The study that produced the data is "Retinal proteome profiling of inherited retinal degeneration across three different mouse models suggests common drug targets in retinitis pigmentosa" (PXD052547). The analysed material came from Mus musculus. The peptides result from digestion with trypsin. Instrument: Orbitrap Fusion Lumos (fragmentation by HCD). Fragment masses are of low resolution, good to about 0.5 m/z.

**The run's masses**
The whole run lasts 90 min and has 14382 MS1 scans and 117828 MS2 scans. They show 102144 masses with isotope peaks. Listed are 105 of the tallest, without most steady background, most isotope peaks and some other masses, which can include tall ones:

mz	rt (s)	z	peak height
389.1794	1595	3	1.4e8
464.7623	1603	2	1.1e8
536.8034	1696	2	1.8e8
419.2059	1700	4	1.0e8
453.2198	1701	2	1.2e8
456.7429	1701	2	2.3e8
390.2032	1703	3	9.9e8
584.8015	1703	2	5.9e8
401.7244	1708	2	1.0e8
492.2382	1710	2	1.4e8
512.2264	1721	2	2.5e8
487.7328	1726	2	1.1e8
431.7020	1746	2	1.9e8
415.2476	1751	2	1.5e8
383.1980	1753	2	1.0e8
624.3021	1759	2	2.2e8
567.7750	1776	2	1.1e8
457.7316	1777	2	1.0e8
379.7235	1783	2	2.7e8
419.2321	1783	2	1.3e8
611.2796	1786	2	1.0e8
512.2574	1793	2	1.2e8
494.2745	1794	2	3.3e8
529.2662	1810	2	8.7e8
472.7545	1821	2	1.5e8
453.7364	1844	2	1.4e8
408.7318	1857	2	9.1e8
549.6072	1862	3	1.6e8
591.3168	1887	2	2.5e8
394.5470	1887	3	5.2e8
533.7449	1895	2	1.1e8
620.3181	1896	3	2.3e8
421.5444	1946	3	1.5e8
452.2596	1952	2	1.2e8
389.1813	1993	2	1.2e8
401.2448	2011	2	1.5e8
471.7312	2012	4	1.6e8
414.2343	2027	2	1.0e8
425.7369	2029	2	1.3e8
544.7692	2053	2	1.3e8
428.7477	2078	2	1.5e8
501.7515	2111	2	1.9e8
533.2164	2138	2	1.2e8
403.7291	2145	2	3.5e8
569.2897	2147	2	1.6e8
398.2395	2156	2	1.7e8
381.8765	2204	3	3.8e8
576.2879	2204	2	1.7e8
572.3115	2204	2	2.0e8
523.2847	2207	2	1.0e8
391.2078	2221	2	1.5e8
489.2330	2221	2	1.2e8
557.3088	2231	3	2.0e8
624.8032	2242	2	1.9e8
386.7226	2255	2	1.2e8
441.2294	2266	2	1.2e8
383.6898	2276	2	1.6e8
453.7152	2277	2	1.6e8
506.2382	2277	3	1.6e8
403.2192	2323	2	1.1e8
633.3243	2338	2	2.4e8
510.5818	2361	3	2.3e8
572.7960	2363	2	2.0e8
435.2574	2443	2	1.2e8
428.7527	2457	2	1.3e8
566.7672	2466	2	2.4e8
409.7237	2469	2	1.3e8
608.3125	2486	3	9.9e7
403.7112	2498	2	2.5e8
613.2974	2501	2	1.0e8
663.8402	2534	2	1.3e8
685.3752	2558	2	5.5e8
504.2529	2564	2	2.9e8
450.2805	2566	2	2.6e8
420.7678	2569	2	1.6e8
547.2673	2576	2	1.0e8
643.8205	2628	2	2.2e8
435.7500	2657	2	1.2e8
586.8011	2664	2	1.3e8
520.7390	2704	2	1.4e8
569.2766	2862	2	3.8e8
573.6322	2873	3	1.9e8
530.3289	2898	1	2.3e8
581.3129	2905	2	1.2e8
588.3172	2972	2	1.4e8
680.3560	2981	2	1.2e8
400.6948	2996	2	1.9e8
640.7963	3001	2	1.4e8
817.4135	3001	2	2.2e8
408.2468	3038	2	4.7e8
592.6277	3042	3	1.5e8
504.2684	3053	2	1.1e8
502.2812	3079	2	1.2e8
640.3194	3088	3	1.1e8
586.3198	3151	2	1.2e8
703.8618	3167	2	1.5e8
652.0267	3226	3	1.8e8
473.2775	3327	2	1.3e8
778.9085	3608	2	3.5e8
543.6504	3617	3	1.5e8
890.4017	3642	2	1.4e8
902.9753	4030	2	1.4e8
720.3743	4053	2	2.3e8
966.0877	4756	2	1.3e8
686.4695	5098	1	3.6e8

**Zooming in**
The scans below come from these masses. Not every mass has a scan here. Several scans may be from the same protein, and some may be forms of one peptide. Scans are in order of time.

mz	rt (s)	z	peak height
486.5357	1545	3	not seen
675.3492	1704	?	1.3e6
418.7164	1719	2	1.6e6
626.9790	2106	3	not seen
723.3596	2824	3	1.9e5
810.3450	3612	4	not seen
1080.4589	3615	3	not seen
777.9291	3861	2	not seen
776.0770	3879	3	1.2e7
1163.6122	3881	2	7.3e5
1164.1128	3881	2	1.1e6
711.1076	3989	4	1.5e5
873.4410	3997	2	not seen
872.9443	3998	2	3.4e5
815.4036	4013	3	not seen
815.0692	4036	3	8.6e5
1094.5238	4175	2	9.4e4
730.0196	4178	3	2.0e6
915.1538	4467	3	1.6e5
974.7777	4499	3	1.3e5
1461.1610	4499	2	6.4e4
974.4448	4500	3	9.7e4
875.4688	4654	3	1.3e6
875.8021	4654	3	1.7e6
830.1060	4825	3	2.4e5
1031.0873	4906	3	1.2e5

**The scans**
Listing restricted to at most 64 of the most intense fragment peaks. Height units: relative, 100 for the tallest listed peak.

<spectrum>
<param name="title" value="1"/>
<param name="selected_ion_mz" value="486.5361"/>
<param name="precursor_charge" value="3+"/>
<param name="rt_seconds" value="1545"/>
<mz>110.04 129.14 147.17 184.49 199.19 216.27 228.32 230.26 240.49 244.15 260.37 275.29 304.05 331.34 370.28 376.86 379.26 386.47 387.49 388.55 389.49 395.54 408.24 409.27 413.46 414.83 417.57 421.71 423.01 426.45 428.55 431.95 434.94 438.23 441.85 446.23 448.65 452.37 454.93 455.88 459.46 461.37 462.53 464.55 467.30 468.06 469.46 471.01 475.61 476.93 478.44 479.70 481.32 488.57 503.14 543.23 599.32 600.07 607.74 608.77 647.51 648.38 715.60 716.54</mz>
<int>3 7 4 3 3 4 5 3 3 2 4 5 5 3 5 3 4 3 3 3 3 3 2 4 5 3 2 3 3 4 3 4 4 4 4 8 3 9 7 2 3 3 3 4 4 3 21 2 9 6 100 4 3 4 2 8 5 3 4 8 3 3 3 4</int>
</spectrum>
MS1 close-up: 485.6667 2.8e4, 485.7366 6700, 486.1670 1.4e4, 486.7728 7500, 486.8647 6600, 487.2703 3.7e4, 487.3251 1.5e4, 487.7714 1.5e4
Peptide: no reliable match

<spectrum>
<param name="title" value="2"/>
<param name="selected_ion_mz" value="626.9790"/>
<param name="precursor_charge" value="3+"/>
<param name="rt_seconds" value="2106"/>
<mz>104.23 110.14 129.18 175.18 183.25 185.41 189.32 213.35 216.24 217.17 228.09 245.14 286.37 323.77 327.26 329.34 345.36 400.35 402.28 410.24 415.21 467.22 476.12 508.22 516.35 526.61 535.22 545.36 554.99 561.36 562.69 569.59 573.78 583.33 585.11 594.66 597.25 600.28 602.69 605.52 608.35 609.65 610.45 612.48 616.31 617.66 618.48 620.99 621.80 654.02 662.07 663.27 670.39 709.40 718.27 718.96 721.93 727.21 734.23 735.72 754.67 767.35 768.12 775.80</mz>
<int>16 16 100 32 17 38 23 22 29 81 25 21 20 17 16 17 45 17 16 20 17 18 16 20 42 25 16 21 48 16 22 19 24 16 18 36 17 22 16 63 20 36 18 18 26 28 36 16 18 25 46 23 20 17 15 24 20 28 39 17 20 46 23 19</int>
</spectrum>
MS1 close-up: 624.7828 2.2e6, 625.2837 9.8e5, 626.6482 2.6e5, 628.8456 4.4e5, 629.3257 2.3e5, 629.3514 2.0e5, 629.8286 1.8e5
Peptide: SKEPNPGHLAIAQC(cam)EAR at M+1, probability 85%
Protein: NAD-dependent protein deacylase sirtuin-5, mitochondrial (Sirt5, Q8K2C6)
What each peak is: 110.14 (Imm-H), 175.18 (y1), 216.24 (b2), 327.26 (b3-H2O or b6^2), 345.36 (b3), 516.35 (y9^2 or b10^2), 535.22 (y4), 554.99 (y15^3), 585.11 (y10^2), 608.35 (b12^2), 620.99 (p-H2O^3), 662.07 (y12^2), 718.96 (y13^2), 734.23 (y6), 767.35 (y14^2)

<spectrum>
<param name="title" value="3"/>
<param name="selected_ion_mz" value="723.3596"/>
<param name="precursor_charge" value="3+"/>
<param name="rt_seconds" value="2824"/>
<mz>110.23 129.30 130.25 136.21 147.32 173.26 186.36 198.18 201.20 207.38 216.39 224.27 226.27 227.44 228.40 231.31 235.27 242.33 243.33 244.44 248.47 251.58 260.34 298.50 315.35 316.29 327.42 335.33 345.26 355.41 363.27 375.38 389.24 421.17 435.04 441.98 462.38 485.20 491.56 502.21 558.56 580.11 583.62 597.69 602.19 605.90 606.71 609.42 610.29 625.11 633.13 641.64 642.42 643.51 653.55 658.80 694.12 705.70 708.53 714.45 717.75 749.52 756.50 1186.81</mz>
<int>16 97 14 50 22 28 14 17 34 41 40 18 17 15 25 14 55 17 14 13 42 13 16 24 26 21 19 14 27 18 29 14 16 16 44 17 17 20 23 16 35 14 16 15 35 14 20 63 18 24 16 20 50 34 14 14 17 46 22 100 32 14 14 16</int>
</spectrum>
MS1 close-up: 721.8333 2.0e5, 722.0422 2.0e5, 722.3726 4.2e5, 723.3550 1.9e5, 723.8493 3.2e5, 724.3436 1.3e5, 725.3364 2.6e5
Peptide: SKEIESGHIFTVNDQFTSK at M+1, probability 80%
Protein: Cullin-3 (Cul3, Q9JLV5), if the peptide is right
What each peak is: 110.23 (Imm-H), 129.30 (y1-H2O), 147.32 (y1), 173.26 (b3^2), 216.39 (b2), 335.33 (y3), 345.26 (b3), 435.04 (b8^2), 491.56 (b9^2), 606.71 (b11-H2O^2), 641.64 (y11-H2O^2), 708.53 (y6-NH3), 714.45 (b7-NH3), 1186.81 (y10)

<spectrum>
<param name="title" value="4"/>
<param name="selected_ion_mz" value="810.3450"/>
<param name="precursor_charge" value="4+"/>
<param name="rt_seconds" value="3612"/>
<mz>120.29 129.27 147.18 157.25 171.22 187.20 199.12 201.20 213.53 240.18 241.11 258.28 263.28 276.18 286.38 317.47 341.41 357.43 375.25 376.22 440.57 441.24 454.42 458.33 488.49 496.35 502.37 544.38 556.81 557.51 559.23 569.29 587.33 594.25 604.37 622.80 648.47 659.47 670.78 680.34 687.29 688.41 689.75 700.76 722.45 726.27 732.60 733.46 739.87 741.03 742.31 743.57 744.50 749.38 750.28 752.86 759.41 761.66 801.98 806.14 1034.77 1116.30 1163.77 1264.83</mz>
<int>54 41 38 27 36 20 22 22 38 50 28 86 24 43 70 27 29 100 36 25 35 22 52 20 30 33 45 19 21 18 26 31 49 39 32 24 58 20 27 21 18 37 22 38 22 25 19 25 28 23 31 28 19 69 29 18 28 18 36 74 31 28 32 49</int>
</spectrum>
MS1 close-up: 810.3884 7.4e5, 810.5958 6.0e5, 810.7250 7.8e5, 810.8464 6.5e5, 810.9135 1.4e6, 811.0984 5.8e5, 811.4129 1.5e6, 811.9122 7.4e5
Peptide: QEFDTMEDHAGDYTLLQDQEGDMDHGLK, probability 90%
Protein: Microtubule-associated protein tau (Mapt, P10637)
What each peak is: 120.29 (Imm-F), 129.27 (y1-H2O), 147.18 (y1), 240.18 (b2-H2O), 258.28 (b2), 317.47 (y3), 454.42 (y4), 502.37 (b4-H2O), 569.29 (y5), 700.76 (y6), 743.57 (y13^2), 806.14 (p-H2O^4)

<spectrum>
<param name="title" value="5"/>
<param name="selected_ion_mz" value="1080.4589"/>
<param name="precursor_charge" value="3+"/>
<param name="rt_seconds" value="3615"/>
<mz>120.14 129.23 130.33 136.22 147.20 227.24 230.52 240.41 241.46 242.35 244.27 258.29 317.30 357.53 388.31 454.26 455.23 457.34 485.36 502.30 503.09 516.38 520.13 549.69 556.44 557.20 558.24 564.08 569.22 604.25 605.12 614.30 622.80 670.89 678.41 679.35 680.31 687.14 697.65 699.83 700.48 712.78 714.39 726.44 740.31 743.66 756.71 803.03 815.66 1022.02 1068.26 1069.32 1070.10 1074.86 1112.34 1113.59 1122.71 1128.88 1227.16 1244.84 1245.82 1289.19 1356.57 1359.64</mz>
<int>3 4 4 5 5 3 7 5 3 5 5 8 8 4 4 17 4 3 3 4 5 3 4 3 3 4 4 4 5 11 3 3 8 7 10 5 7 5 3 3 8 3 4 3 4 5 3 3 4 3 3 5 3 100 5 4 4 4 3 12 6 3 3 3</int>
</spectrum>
Peptide: QEFDTMEDHAGDYTLLQDQEGDMDHGLK at M+1, probability 60%; or QEFDTMEDHAGDYTLLQ(deam)DQEGDMDHGLK, probability 15%; or QEFDTMEDHAGDYTLLQDQ(deam)EGDMDHGLK, probability 10%
Protein: Microtubule-associated protein tau (Mapt, P10637)
What each peak is, assuming the first: 120.14 (Imm-F), 136.22 (Imm-Y), 147.20 (y1), 242.35 (y2-H2O), 258.29 (b2), 317.30 (y3), 388.31 (b3-NH3), 454.26 (y4), 455.23 (y4 iso1), 502.30 (b4-H2O), 520.13 (b4), 604.25 (b5-NH3), 605.12 (b5-NH3 iso1), 700.48 (y6)

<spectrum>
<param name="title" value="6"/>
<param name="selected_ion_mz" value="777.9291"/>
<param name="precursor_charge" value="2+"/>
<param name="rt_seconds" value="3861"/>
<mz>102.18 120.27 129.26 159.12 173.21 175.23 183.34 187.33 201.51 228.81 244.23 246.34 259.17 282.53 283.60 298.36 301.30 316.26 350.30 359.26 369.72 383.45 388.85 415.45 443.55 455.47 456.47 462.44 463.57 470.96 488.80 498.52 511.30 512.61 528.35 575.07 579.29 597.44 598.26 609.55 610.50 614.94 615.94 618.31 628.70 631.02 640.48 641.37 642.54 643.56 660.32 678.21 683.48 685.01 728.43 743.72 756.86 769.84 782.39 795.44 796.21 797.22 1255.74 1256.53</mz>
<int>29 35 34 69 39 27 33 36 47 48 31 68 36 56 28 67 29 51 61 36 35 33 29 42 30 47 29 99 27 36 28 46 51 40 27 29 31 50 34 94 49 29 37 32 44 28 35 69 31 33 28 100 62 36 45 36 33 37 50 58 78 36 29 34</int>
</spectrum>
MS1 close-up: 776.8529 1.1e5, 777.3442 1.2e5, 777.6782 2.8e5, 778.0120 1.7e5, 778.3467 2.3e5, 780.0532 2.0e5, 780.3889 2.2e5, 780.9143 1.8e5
Peptide: VTVN(deam)SLPGFQPIGPK, probability 85%; or VTVNSLPGFQ(deam)PIGPK, probability 10%
The fragments leave the site open.
Protein: Purkinje cell protein 2 (Pcp2, P12660)
What each peak is, assuming the first: 120.27 (Imm-F), 129.26 (y1-H2O), 173.21 (a2), 183.34 (b2-H2O), 244.23 (y2), 301.30 (y3), 415.45 (b4), 470.96 (y9^2), 511.30 (y5), 597.44 (b6-H2O), 628.70 (y12^2), 678.21 (y13^2), 1255.74 (y12)

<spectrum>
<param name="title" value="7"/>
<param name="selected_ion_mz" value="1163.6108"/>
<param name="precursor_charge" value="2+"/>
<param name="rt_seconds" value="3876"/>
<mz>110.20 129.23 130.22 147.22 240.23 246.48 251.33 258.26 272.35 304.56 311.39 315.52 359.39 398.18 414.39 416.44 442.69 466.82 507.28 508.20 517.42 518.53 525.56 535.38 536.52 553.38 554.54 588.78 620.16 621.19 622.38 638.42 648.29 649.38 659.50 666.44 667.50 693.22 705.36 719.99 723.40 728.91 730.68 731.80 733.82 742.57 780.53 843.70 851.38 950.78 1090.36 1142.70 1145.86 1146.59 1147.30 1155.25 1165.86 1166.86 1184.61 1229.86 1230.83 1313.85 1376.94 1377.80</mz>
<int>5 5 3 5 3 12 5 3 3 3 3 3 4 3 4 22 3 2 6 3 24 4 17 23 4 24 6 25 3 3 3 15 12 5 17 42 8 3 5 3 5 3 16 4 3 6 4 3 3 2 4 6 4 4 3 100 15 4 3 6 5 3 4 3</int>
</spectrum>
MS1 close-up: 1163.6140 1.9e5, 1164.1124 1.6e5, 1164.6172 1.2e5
Peptide: EQASHLGGAVFSGAGNIAAATGLVK, probability 99%
Protein: Beta-synuclein (Sncb, Q91ZZ3)
What each peak is: 110.20 (Imm-H), 129.23 (y1-H2O), 147.22 (y1), 240.23 (b2-H2O), 246.48 (y2), 258.26 (b2), 311.39 (b3-H2O), 359.39 (y3), 416.44 (y4), 517.42 (y5), 518.53 (y5 iso1), 535.38 (b5-H2O), 536.52 (b5-H2O iso1), 553.38 (b5), 554.54 (b5 iso1), 638.42 (a6), 659.50 (y7), 666.44 (b6), 667.50 (b6 iso1), 723.40 (b7), 730.68 (y8), 731.80 (y8 iso1), 780.53 (b8), 843.70 (y9), 1142.70 (y13), 1184.61 (b12), 1229.86 (y14), 1230.83 (y14 iso1), 1376.94 (y15), 1377.80 (y15 iso1)

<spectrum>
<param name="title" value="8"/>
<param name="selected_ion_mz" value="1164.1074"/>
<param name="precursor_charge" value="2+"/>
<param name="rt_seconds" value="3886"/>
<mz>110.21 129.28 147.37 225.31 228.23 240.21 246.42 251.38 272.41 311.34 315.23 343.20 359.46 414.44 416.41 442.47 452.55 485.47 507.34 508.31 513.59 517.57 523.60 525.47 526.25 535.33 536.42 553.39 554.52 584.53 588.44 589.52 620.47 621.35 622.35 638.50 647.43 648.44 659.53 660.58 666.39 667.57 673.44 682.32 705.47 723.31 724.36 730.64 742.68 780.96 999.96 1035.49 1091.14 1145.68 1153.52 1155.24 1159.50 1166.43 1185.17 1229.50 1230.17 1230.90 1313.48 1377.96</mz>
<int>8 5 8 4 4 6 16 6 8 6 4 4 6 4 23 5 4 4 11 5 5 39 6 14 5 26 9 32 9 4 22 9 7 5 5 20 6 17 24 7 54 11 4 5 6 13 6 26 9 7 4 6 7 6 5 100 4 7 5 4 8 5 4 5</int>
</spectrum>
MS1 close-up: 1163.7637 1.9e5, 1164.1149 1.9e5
Against scan 7, the neutral mass is about 0.99 Da heavier. Recurring here: that scan's b6, b7, y1, y2, y3, y5, y7 and y8.
Peptide: EQASHLGGAVFSGAGN(deam)IAAATGLVK, probability 85%
Protein: Beta-synuclein (Sncb, Q91ZZ3)
What each peak is: 110.21 (Imm-H), 129.28 (y1-H2O), 147.37 (y1), 228.23 (y2-H2O), 240.21 (b2-H2O), 246.42 (y2), 311.34 (b3-H2O), 359.46 (y3), 416.41 (y4 or b4), 517.57 (y5), 525.47 (a5), 535.33 (b5-H2O), 553.39 (b5), 554.52 (b5 iso1), 588.44 (y6), 589.52 (y6 iso1), 638.50 (a6), 648.44 (b6-H2O), 659.53 (y7), 660.58 (y7 iso1), 666.39 (b6), 667.57 (b6 iso1), 705.47 (b7-H2O), 723.31 (b7), 724.36 (b7 iso1), 730.64 (y8), 1155.24 (p-H2O^2), 1230.90 (y14), 1377.96 (y15)

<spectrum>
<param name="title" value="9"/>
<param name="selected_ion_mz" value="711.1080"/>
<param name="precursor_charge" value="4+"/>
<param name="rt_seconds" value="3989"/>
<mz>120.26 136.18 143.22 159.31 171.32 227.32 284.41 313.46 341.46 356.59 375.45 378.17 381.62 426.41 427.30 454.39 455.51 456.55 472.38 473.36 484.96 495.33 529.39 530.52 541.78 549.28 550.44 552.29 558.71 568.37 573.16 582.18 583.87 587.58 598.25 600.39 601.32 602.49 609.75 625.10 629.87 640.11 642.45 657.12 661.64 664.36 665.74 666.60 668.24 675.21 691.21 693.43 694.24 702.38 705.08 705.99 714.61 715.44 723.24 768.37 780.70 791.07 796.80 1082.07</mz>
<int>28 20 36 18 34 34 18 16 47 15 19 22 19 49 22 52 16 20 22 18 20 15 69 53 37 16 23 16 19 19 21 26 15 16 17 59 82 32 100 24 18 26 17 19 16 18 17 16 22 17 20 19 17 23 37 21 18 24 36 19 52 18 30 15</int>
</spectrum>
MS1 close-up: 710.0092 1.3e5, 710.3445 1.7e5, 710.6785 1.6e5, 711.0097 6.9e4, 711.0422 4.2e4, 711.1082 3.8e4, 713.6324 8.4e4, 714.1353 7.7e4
Peptide: GLLGLPEEETELDNLTEFNTAHNKR at M+1, probability 70%; or GLLGLPEEETELDN(deam)LTEFNTAHNKR, probability 10%
The 1 Da shift has two readings: isotope or deamidation.
Protein: Nuclear inhibitor of protein phosphatase 1 (Ppp1r8, Q8R3G1)
What each peak is, assuming the first: 120.26 (Imm-F), 143.22 (a2), 171.32 (b2), 284.41 (b3), 313.46 (y5^2 or a4), 341.46 (b4), 454.39 (b5), 455.51 (b5 iso1), 558.71 (y14^3 or y9^2), 609.75 (y10^2), 723.24 (y12^2), 780.70 (y13^2), 796.80 (y20^3)

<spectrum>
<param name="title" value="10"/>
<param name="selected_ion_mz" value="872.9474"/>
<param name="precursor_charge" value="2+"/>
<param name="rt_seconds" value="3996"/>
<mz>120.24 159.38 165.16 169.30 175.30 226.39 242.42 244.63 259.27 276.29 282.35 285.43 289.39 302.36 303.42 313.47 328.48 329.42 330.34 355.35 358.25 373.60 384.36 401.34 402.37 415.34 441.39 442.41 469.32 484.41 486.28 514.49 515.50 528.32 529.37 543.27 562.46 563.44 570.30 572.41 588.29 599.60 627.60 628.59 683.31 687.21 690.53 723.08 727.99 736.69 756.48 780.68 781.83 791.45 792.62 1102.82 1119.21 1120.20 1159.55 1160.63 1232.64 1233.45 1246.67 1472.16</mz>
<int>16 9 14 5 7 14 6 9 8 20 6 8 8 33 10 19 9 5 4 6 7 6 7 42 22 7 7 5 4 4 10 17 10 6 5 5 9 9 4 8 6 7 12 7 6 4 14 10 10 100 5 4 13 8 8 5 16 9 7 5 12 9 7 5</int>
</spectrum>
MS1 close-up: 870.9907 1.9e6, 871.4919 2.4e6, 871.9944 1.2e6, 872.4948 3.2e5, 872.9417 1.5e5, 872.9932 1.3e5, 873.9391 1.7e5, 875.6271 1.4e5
Peptide: WDVLIQQATQC(cam)LNR, probability 99%
Protein: Heterogeneous nuclear ribonucleoprotein U-like protein 1 (Hnrnpul1, Q8VDM6)
What each peak is: 175.30 (y1), 289.39 (y2), 302.36 (b2), 401.34 (b3), 486.28 (a4), 514.49 (b4), 562.46 (y4), 599.60 (a5), 627.60 (b5), 628.59 (b5 iso1), 690.53 (y5), 791.45 (y6)

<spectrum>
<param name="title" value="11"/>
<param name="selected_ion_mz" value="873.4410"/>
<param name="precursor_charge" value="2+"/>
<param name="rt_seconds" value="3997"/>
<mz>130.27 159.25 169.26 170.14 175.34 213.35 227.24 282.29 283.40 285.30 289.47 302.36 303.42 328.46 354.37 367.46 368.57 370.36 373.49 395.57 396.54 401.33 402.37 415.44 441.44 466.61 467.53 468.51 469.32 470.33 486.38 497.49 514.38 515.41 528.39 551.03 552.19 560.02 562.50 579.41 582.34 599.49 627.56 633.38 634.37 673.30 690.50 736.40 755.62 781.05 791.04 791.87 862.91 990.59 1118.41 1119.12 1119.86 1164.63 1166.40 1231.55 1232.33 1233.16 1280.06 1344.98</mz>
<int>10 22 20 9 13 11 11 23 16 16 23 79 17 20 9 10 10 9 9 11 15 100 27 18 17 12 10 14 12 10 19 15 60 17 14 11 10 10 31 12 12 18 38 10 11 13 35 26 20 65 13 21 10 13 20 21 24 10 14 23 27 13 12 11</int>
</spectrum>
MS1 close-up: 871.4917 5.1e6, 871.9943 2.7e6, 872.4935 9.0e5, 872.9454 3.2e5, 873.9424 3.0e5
Peptide: WDVLIQQATQC(cam)LNR at M+1, probability 90%
Protein: Heterogeneous nuclear ribonucleoprotein U-like protein 1 (Hnrnpul1, Q8VDM6)
What each peak is: 175.34 (y1), 289.47 (y2), 302.36 (b2), 373.49 (a3), 401.33 (b3), 486.38 (a4), 514.38 (b4), 515.41 (b4 iso1), 560.02 (y9^2), 562.50 (y4), 599.49 (a5), 627.56 (b5), 690.50 (y5), 755.62 (b6), 990.59 (y8), 1231.55 (y10), 1344.98 (y11)

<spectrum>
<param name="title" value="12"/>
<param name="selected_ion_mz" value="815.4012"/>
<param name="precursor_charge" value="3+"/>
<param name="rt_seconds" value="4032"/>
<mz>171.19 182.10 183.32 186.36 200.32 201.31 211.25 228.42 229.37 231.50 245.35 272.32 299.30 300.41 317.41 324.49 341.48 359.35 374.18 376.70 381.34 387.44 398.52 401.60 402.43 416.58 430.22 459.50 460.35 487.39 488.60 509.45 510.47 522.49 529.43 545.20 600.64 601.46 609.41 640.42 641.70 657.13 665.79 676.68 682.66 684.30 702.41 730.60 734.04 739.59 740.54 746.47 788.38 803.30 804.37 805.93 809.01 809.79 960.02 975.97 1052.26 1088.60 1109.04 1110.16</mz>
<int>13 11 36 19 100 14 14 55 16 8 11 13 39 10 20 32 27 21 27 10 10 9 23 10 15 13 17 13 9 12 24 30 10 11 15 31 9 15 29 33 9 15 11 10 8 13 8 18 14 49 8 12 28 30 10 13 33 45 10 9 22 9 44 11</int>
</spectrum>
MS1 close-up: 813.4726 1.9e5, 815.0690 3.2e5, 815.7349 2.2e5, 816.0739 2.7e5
Peptide: QVLGQMVIDEELLGDGHSYSPR at M+1, probability 30%; or QVLGQ(deam)MVIDEELLGDGHSYSPR, probability 25%
The 1 Da shift has two readings: isotope or deamidation.
Protein: Proteasome subunit beta type-4 (Psmb4, P99026), if the peptide is right
What each peak is, assuming the first: 200.32 (a2), 211.25 (b2-NH3), 228.42 (b2), 272.32 (y2), 341.48 (b3), 359.35 (y3), 381.34 (b4-NH3), 398.52 (b4), 401.60 (y11^3), 402.43 (y7^2), 488.60 (y9^2), 509.45 (b5-NH3), 510.47 (b5-NH3 iso1), 522.49 (y4), 545.20 (y10^2), 601.46 (y11^2), 609.41 (y5), 640.42 (y17^3 or b6-NH3), 730.60 (y13^2), 739.59 (y20^3 or b7-NH3), 746.47 (y6), 803.30 (y7), 804.37 (y7 iso1), 1052.26 (y19^2), 1088.60 (y10)

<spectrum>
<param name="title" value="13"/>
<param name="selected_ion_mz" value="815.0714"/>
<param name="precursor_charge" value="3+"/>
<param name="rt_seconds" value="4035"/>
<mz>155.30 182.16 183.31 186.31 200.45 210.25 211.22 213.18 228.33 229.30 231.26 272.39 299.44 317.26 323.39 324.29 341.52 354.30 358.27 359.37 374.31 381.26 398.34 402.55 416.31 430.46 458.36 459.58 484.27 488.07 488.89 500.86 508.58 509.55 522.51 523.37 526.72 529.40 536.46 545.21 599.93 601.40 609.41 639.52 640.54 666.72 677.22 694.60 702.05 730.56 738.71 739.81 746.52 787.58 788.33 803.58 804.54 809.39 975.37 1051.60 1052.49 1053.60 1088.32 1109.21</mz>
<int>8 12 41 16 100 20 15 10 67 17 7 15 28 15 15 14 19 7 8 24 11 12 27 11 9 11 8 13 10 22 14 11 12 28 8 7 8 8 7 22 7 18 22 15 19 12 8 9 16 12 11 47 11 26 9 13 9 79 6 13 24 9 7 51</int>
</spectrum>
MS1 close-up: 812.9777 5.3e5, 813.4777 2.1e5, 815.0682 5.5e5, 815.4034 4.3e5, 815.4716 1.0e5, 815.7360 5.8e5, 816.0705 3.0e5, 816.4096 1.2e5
Peptide: QVLGQMVIDEELLGDGHSYSPR, probability 99%
Protein: Proteasome subunit beta type-4 (Psmb4, P99026)
What each peak is: 200.45 (a2), 210.25 (b2-H2O), 228.33 (b2), 272.39 (y2), 323.39 (b3-H2O), 341.52 (b3), 359.37 (y3), 398.34 (b4), 402.55 (y7^2), 522.51 (y4), 545.21 (y10^2), 601.40 (y11^2), 609.41 (y5), 639.52 (b6-H2O), 702.05 (y19^3), 730.56 (y13^2), 739.81 (y20^3), 746.52 (y6), 788.33 (y14^2), 803.58 (y7), 809.39 (p-H2O^3), 975.37 (y9)

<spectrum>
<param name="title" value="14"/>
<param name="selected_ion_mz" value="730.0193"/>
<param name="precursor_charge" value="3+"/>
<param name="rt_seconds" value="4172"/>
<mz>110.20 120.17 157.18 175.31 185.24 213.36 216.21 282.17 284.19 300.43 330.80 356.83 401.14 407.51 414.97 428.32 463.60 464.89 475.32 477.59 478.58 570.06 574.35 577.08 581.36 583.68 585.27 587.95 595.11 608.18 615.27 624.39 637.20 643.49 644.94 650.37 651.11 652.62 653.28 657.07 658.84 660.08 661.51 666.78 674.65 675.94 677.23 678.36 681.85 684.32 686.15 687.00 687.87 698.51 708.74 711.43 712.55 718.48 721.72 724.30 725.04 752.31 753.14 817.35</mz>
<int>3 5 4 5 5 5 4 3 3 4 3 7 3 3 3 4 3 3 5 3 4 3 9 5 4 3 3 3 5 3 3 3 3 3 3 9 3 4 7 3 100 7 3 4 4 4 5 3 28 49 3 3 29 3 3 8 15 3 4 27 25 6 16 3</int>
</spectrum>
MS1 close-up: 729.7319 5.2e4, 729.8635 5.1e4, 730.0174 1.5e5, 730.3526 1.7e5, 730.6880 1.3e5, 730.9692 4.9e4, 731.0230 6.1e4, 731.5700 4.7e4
Peptide: AGSPDQEGFFNLLTHVQGDR, probability 99%
Protein: Purkinje cell protein 2 (Pcp2, P12660)
What each peak is: 110.20 (Imm-H), 120.17 (Imm-F), 216.21 (b3), 428.32 (b5), 475.32 (y4), 574.35 (y5), 650.37 (y11^2), 711.43 (y6)

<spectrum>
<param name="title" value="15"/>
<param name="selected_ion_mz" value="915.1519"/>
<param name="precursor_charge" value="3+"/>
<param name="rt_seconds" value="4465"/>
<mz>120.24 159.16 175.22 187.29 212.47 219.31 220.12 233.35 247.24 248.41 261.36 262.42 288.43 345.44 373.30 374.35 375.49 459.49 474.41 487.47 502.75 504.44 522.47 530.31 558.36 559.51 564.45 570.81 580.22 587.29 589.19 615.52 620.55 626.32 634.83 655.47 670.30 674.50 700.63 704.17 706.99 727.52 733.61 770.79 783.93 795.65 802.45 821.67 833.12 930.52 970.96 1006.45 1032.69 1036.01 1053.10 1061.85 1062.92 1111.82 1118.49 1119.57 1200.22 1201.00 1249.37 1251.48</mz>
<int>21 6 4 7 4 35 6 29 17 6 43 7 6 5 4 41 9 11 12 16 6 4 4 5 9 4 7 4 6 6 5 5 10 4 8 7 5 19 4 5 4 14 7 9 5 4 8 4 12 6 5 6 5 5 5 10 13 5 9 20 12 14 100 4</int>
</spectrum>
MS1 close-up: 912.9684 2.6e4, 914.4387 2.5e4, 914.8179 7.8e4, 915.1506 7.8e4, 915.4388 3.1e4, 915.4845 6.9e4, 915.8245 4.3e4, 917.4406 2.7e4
Peptide: FVPYLIAGIQHGC(cam)QDIGAQSLSVLR at M+1, probability 80%
Protein: Inosine-5'-monophosphate dehydrogenase 1 (Impdh1, P50096), if the peptide is right
What each peak is: 120.24 (Imm-F), 175.22 (y1), 219.31 (a2), 247.24 (b2), 288.43 (y2), 474.41 (y4), 522.47 (y10^2), 620.55 (b11^2 or b5), 634.83 (y12-H2O^2), 674.50 (y6), 733.61 (b6), 783.93 (b14-H2O^2), 802.45 (y7), 833.12 (y23^3), 930.52 (y9), 1053.10 (y20-H2O^2), 1118.49 (y21^2), 1200.22 (y22^2)

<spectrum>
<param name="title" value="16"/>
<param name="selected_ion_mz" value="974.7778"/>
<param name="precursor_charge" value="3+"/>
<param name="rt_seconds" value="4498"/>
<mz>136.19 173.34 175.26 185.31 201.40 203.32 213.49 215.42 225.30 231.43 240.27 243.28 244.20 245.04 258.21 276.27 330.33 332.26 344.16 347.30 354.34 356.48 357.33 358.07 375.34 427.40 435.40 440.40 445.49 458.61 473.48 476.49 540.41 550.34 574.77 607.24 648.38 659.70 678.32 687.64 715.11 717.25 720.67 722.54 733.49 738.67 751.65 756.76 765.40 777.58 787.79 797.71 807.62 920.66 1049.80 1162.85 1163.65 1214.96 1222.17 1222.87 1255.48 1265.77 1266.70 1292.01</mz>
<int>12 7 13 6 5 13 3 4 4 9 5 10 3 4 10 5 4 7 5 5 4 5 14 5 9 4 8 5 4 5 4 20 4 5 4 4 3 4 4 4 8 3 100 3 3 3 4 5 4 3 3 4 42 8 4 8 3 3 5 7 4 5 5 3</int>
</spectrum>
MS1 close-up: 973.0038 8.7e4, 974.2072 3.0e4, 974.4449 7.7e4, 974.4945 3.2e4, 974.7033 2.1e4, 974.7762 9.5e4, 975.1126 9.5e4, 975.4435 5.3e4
Peptide: SSTVTSDDNDNEYTTELELSPFSTIR at M+1, probability 75%; or SSTVTSDDNDN(deam)EYTTELELSPFSTIR, probability 5%; or SSTVTSDDN(deam)DNEYTTELELSPFSTIR, probability 5%
Protein: Prosaposin receptor GPR37 (Gpr37, Q9QY42)
What each peak is, assuming the first: 136.19 (Imm-Y), 175.26 (y1 or b2), 258.21 (b3-H2O), 276.27 (b3), 357.33 (b4-H2O), 375.34 (b4), 476.49 (y4), 715.11 (b13^2), 720.67 (y6), 807.62 (y7), 920.66 (y8), 1049.80 (y9), 1162.85 (y10)

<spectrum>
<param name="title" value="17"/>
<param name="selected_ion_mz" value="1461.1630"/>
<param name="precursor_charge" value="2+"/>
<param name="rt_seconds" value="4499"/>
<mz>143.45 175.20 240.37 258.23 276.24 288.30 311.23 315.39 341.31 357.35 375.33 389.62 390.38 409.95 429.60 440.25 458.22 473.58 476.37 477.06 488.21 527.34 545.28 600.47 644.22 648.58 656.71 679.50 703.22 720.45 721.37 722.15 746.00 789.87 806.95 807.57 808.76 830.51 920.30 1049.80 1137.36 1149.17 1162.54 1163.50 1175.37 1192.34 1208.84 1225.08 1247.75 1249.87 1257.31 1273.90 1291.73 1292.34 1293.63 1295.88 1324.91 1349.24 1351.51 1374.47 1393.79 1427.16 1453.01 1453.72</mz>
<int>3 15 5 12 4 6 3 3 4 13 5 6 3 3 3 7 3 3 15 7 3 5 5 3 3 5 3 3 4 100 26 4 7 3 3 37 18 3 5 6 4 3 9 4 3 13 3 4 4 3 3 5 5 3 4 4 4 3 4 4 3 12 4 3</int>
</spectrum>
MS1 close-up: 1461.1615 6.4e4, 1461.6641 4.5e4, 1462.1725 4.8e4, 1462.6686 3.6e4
Peptide: SSTVTSDDNDNEYTTELELSPFSTIR, probability 90%
Protein: Prosaposin receptor GPR37 (Gpr37, Q9QY42)
What each peak is: 175.20 (b2 or y1), 258.23 (b3-H2O), 276.24 (b3), 288.30 (y2), 357.35 (b4-H2O), 375.33 (b4), 476.37 (y4 or b5), 545.28 (b6-H2O), 720.45 (y6), 721.37 (y6 iso1), 807.57 (y7), 808.76 (y7 iso1), 1049.80 (y9), 1162.54 (y10), 1163.50 (y10 iso1), 1291.73 (y11)

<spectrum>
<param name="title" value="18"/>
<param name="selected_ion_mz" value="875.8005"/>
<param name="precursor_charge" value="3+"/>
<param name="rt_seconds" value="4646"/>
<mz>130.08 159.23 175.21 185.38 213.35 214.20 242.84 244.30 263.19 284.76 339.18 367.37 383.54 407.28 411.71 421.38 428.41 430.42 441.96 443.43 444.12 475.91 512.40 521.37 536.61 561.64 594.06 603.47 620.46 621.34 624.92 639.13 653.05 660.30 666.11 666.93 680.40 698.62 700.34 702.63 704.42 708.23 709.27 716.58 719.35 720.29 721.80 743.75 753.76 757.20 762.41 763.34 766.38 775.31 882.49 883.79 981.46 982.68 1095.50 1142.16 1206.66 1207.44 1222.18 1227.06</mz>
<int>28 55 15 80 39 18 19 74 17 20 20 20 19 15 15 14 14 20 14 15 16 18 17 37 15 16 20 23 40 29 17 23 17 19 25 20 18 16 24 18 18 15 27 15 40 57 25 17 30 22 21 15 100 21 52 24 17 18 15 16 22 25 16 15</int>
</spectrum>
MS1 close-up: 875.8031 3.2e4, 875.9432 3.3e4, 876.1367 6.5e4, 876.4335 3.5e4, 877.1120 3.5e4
Peptide: LVEGILHAPDAGWGNLVYVVNYPK at M+1, probability 80%; or LVEGILHAPDAGWGN(deam)LVYVVNYPK, probability 5%
The 1 Da shift has two readings: isotope or deamidation.
Protein: TAR DNA-binding protein 43 (Tardbp, Q921F2)
What each peak is, assuming the first: 130.08 (y1-NH3), 159.23 (Imm-W), 185.38 (a2), 213.35 (b2), 244.30 (y2), 407.28 (y3), 441.96 (y7^2), 512.40 (b5), 521.37 (y4), 603.47 (y5-NH3), 620.46 (y5), 680.40 (b13^2), 709.27 (b14^2), 719.35 (y6), 757.20 (b15-H2O^2), 762.41 (b7), 766.38 (b15^2), 882.49 (y7), 981.46 (y8), 1142.16 (y21^2), 1206.66 (y22^2)

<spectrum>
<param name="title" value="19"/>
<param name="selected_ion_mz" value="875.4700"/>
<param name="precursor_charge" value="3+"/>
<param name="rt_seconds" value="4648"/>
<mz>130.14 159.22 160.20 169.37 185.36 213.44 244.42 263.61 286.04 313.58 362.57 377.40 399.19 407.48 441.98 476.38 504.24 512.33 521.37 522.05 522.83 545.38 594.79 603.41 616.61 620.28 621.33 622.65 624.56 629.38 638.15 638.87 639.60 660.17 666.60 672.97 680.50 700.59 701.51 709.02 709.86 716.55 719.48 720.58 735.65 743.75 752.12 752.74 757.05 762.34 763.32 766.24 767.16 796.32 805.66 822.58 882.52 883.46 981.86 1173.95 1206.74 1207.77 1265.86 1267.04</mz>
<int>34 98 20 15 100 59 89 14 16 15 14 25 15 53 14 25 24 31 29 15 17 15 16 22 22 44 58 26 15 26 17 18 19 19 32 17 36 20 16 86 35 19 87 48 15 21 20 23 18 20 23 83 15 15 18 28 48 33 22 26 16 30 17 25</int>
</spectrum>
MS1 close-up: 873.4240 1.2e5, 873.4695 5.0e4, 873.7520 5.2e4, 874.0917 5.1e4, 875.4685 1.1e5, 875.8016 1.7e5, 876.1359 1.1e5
Peptide: LVEGILHAPDAGWGNLVYVVNYPK, probability 99%
Protein: TAR DNA-binding protein 43 (Tardbp, Q921F2)
What each peak is: 159.22 (Imm-W), 185.36 (a2), 213.44 (b2), 244.42 (y2), 399.19 (b4), 407.48 (y3), 441.98 (y7^2), 504.24 (y4-NH3), 512.33 (b5), 521.37 (y4), 603.41 (y5-NH3), 620.28 (y5), 680.50 (b13^2), 709.02 (b14^2), 719.48 (y6), 720.58 (y6 iso1), 757.05 (b15-H2O^2), 766.24 (b15^2), 822.58 (b16^2), 882.52 (y7), 883.46 (y7 iso1), 981.86 (y8), 1206.74 (y22^2), 1265.86 (y11)

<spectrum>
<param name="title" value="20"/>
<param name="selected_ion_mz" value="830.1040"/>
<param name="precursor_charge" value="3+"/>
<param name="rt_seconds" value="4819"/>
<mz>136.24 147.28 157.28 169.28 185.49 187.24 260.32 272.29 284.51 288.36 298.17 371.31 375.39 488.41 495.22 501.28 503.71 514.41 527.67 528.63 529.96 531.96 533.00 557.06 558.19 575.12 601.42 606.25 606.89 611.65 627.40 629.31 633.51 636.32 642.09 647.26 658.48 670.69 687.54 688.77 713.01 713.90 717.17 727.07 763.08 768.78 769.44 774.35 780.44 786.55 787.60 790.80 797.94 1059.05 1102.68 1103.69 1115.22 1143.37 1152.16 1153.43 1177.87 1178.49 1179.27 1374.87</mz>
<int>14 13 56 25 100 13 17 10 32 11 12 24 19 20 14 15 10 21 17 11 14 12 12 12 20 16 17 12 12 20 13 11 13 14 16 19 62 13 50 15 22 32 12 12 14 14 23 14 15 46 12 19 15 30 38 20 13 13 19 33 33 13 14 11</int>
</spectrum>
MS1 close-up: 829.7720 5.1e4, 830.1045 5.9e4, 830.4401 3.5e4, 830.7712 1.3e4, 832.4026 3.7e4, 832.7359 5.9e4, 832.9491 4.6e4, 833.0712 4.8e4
Peptide: ALVSEEGEGKNPVDYIQGLLDLK at M+1, probability 80%; or ALVSEEGEGKN(deam)PVDYIQGLLDLK, probability 5%
The 1 Da shift has two readings: isotope or deamidation.
Protein: Cullin-3 (Cul3, Q9JLV5)
What each peak is, assuming the first: 136.24 (Imm-Y), 147.28 (y1), 157.28 (a2), 260.32 (y2), 284.51 (b3), 371.31 (b4), 375.39 (y3), 488.41 (y4), 531.96 (y9^2), 558.19 (b11^2), 601.42 (y5), 606.25 (b12^2), 629.31 (b6), 658.48 (y6), 687.54 (y12^2), 786.55 (y7), 787.60 (y7 iso1), 1059.05 (y19^2), 1102.68 (y20^2), 1143.37 (y21-H2O^2), 1152.16 (y21^2), 1177.87 (y10)

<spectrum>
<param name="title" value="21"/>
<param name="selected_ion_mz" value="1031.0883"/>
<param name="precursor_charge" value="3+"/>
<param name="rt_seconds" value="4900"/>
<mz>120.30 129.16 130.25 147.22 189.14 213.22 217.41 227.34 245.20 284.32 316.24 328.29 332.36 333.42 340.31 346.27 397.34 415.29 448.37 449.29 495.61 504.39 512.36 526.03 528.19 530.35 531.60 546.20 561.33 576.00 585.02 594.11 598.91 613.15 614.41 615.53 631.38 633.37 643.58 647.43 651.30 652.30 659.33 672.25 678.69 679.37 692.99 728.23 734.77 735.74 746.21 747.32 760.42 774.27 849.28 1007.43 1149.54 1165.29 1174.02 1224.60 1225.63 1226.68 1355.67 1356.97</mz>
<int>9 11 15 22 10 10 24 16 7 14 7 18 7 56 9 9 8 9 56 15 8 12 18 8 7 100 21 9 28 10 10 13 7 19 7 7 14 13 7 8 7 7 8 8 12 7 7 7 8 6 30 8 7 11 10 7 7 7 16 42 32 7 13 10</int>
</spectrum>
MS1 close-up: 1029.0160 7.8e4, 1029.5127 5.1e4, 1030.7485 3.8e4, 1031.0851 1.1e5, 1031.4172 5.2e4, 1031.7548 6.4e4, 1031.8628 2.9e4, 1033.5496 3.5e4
Peptide: SEPDDSDPFSFDGPEIMGC(cam)TGC(cam)QIDWK at M+1, probability 90%
Protein: Nucleosome assembly protein 1-like 1 (Nap1l1, P28656)
What each peak is: 120.30 (Imm-F), 129.16 (y1-H2O), 130.25 (y1-NH3), 147.22 (y1), 189.14 (a2), 333.42 (y2), 448.37 (y3), 449.29 (y3 iso1), 504.39 (y8^2), 561.33 (y4), 613.15 (y10^2 or b11^2), 631.38 (b6), 678.69 (y11^2), 746.21 (b7), 747.32 (b7 iso1), 1149.54 (y9-H2O), 1224.60 (y10 or b11), 1355.67 (y11)

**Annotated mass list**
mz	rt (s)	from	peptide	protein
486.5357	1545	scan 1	unknown	-
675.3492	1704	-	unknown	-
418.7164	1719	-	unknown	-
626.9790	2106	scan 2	SKEPNPGHLAIAQC(cam)EAR at M+1	Sirt5
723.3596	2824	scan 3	SKEIESGHIFTVNDQFTSK at M+1 (uncertain)	Cul3, if the peptide is right
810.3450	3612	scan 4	QEFDTMEDHAGDYTLLQDQEGDMDHGLK	Mapt
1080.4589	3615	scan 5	QEFDTMEDHAGDYTLLQDQEGDMDHGLK at M+1 (modification uncertain)	Mapt
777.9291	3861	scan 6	VTVN(deam)SLPGFQPIGPK (site uncertain)	Pcp2
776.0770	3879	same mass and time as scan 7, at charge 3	EQASHLGGAVFSGAGNIAAATGLVK	Sncb
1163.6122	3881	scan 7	EQASHLGGAVFSGAGNIAAATGLVK	Sncb
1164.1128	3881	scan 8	EQASHLGGAVFSGAGN(deam)IAAATGLVK	Sncb
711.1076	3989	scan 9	GLLGLPEEETELDNLTEFNTAHNKR at M+1 (uncertain)	Ppp1r8
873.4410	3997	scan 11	WDVLIQQATQC(cam)LNR at M+1	Hnrnpul1
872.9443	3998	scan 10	WDVLIQQATQC(cam)LNR	Hnrnpul1
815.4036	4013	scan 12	QVLGQMVIDEELLGDGHSYSPR at M+1 (only a guess)	Psmb4, if the peptide is right
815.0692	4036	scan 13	QVLGQMVIDEELLGDGHSYSPR	Psmb4
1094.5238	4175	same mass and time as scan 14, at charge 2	AGSPDQEGFFNLLTHVQGDR	Pcp2
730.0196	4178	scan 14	AGSPDQEGFFNLLTHVQGDR	Pcp2
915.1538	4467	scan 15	FVPYLIAGIQHGC(cam)QDIGAQSLSVLR at M+1 (uncertain)	Impdh1, if the peptide is right
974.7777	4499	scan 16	SSTVTSDDNDNEYTTELELSPFSTIR at M+1 (modification uncertain)	Gpr37
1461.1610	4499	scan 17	SSTVTSDDNDNEYTTELELSPFSTIR	Gpr37
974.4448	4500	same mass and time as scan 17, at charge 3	SSTVTSDDNDNEYTTELELSPFSTIR	Gpr37
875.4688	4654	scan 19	LVEGILHAPDAGWGNLVYVVNYPK	Tardbp
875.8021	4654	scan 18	LVEGILHAPDAGWGNLVYVVNYPK at M+1 (uncertain)	Tardbp
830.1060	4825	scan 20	ALVSEEGEGKNPVDYIQGLLDLK at M+1 (uncertain)	Cul3
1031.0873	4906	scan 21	SEPDDSDPFSFDGPEIMGC(cam)TGC(cam)QIDWK at M+1	Nap1l1

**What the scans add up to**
- Scans 6 and 14: 2 peptides of Purkinje cell protein 2 (Pcp2, P12660). These scans cover residues 2-21 and 67-81 of its 120 residues.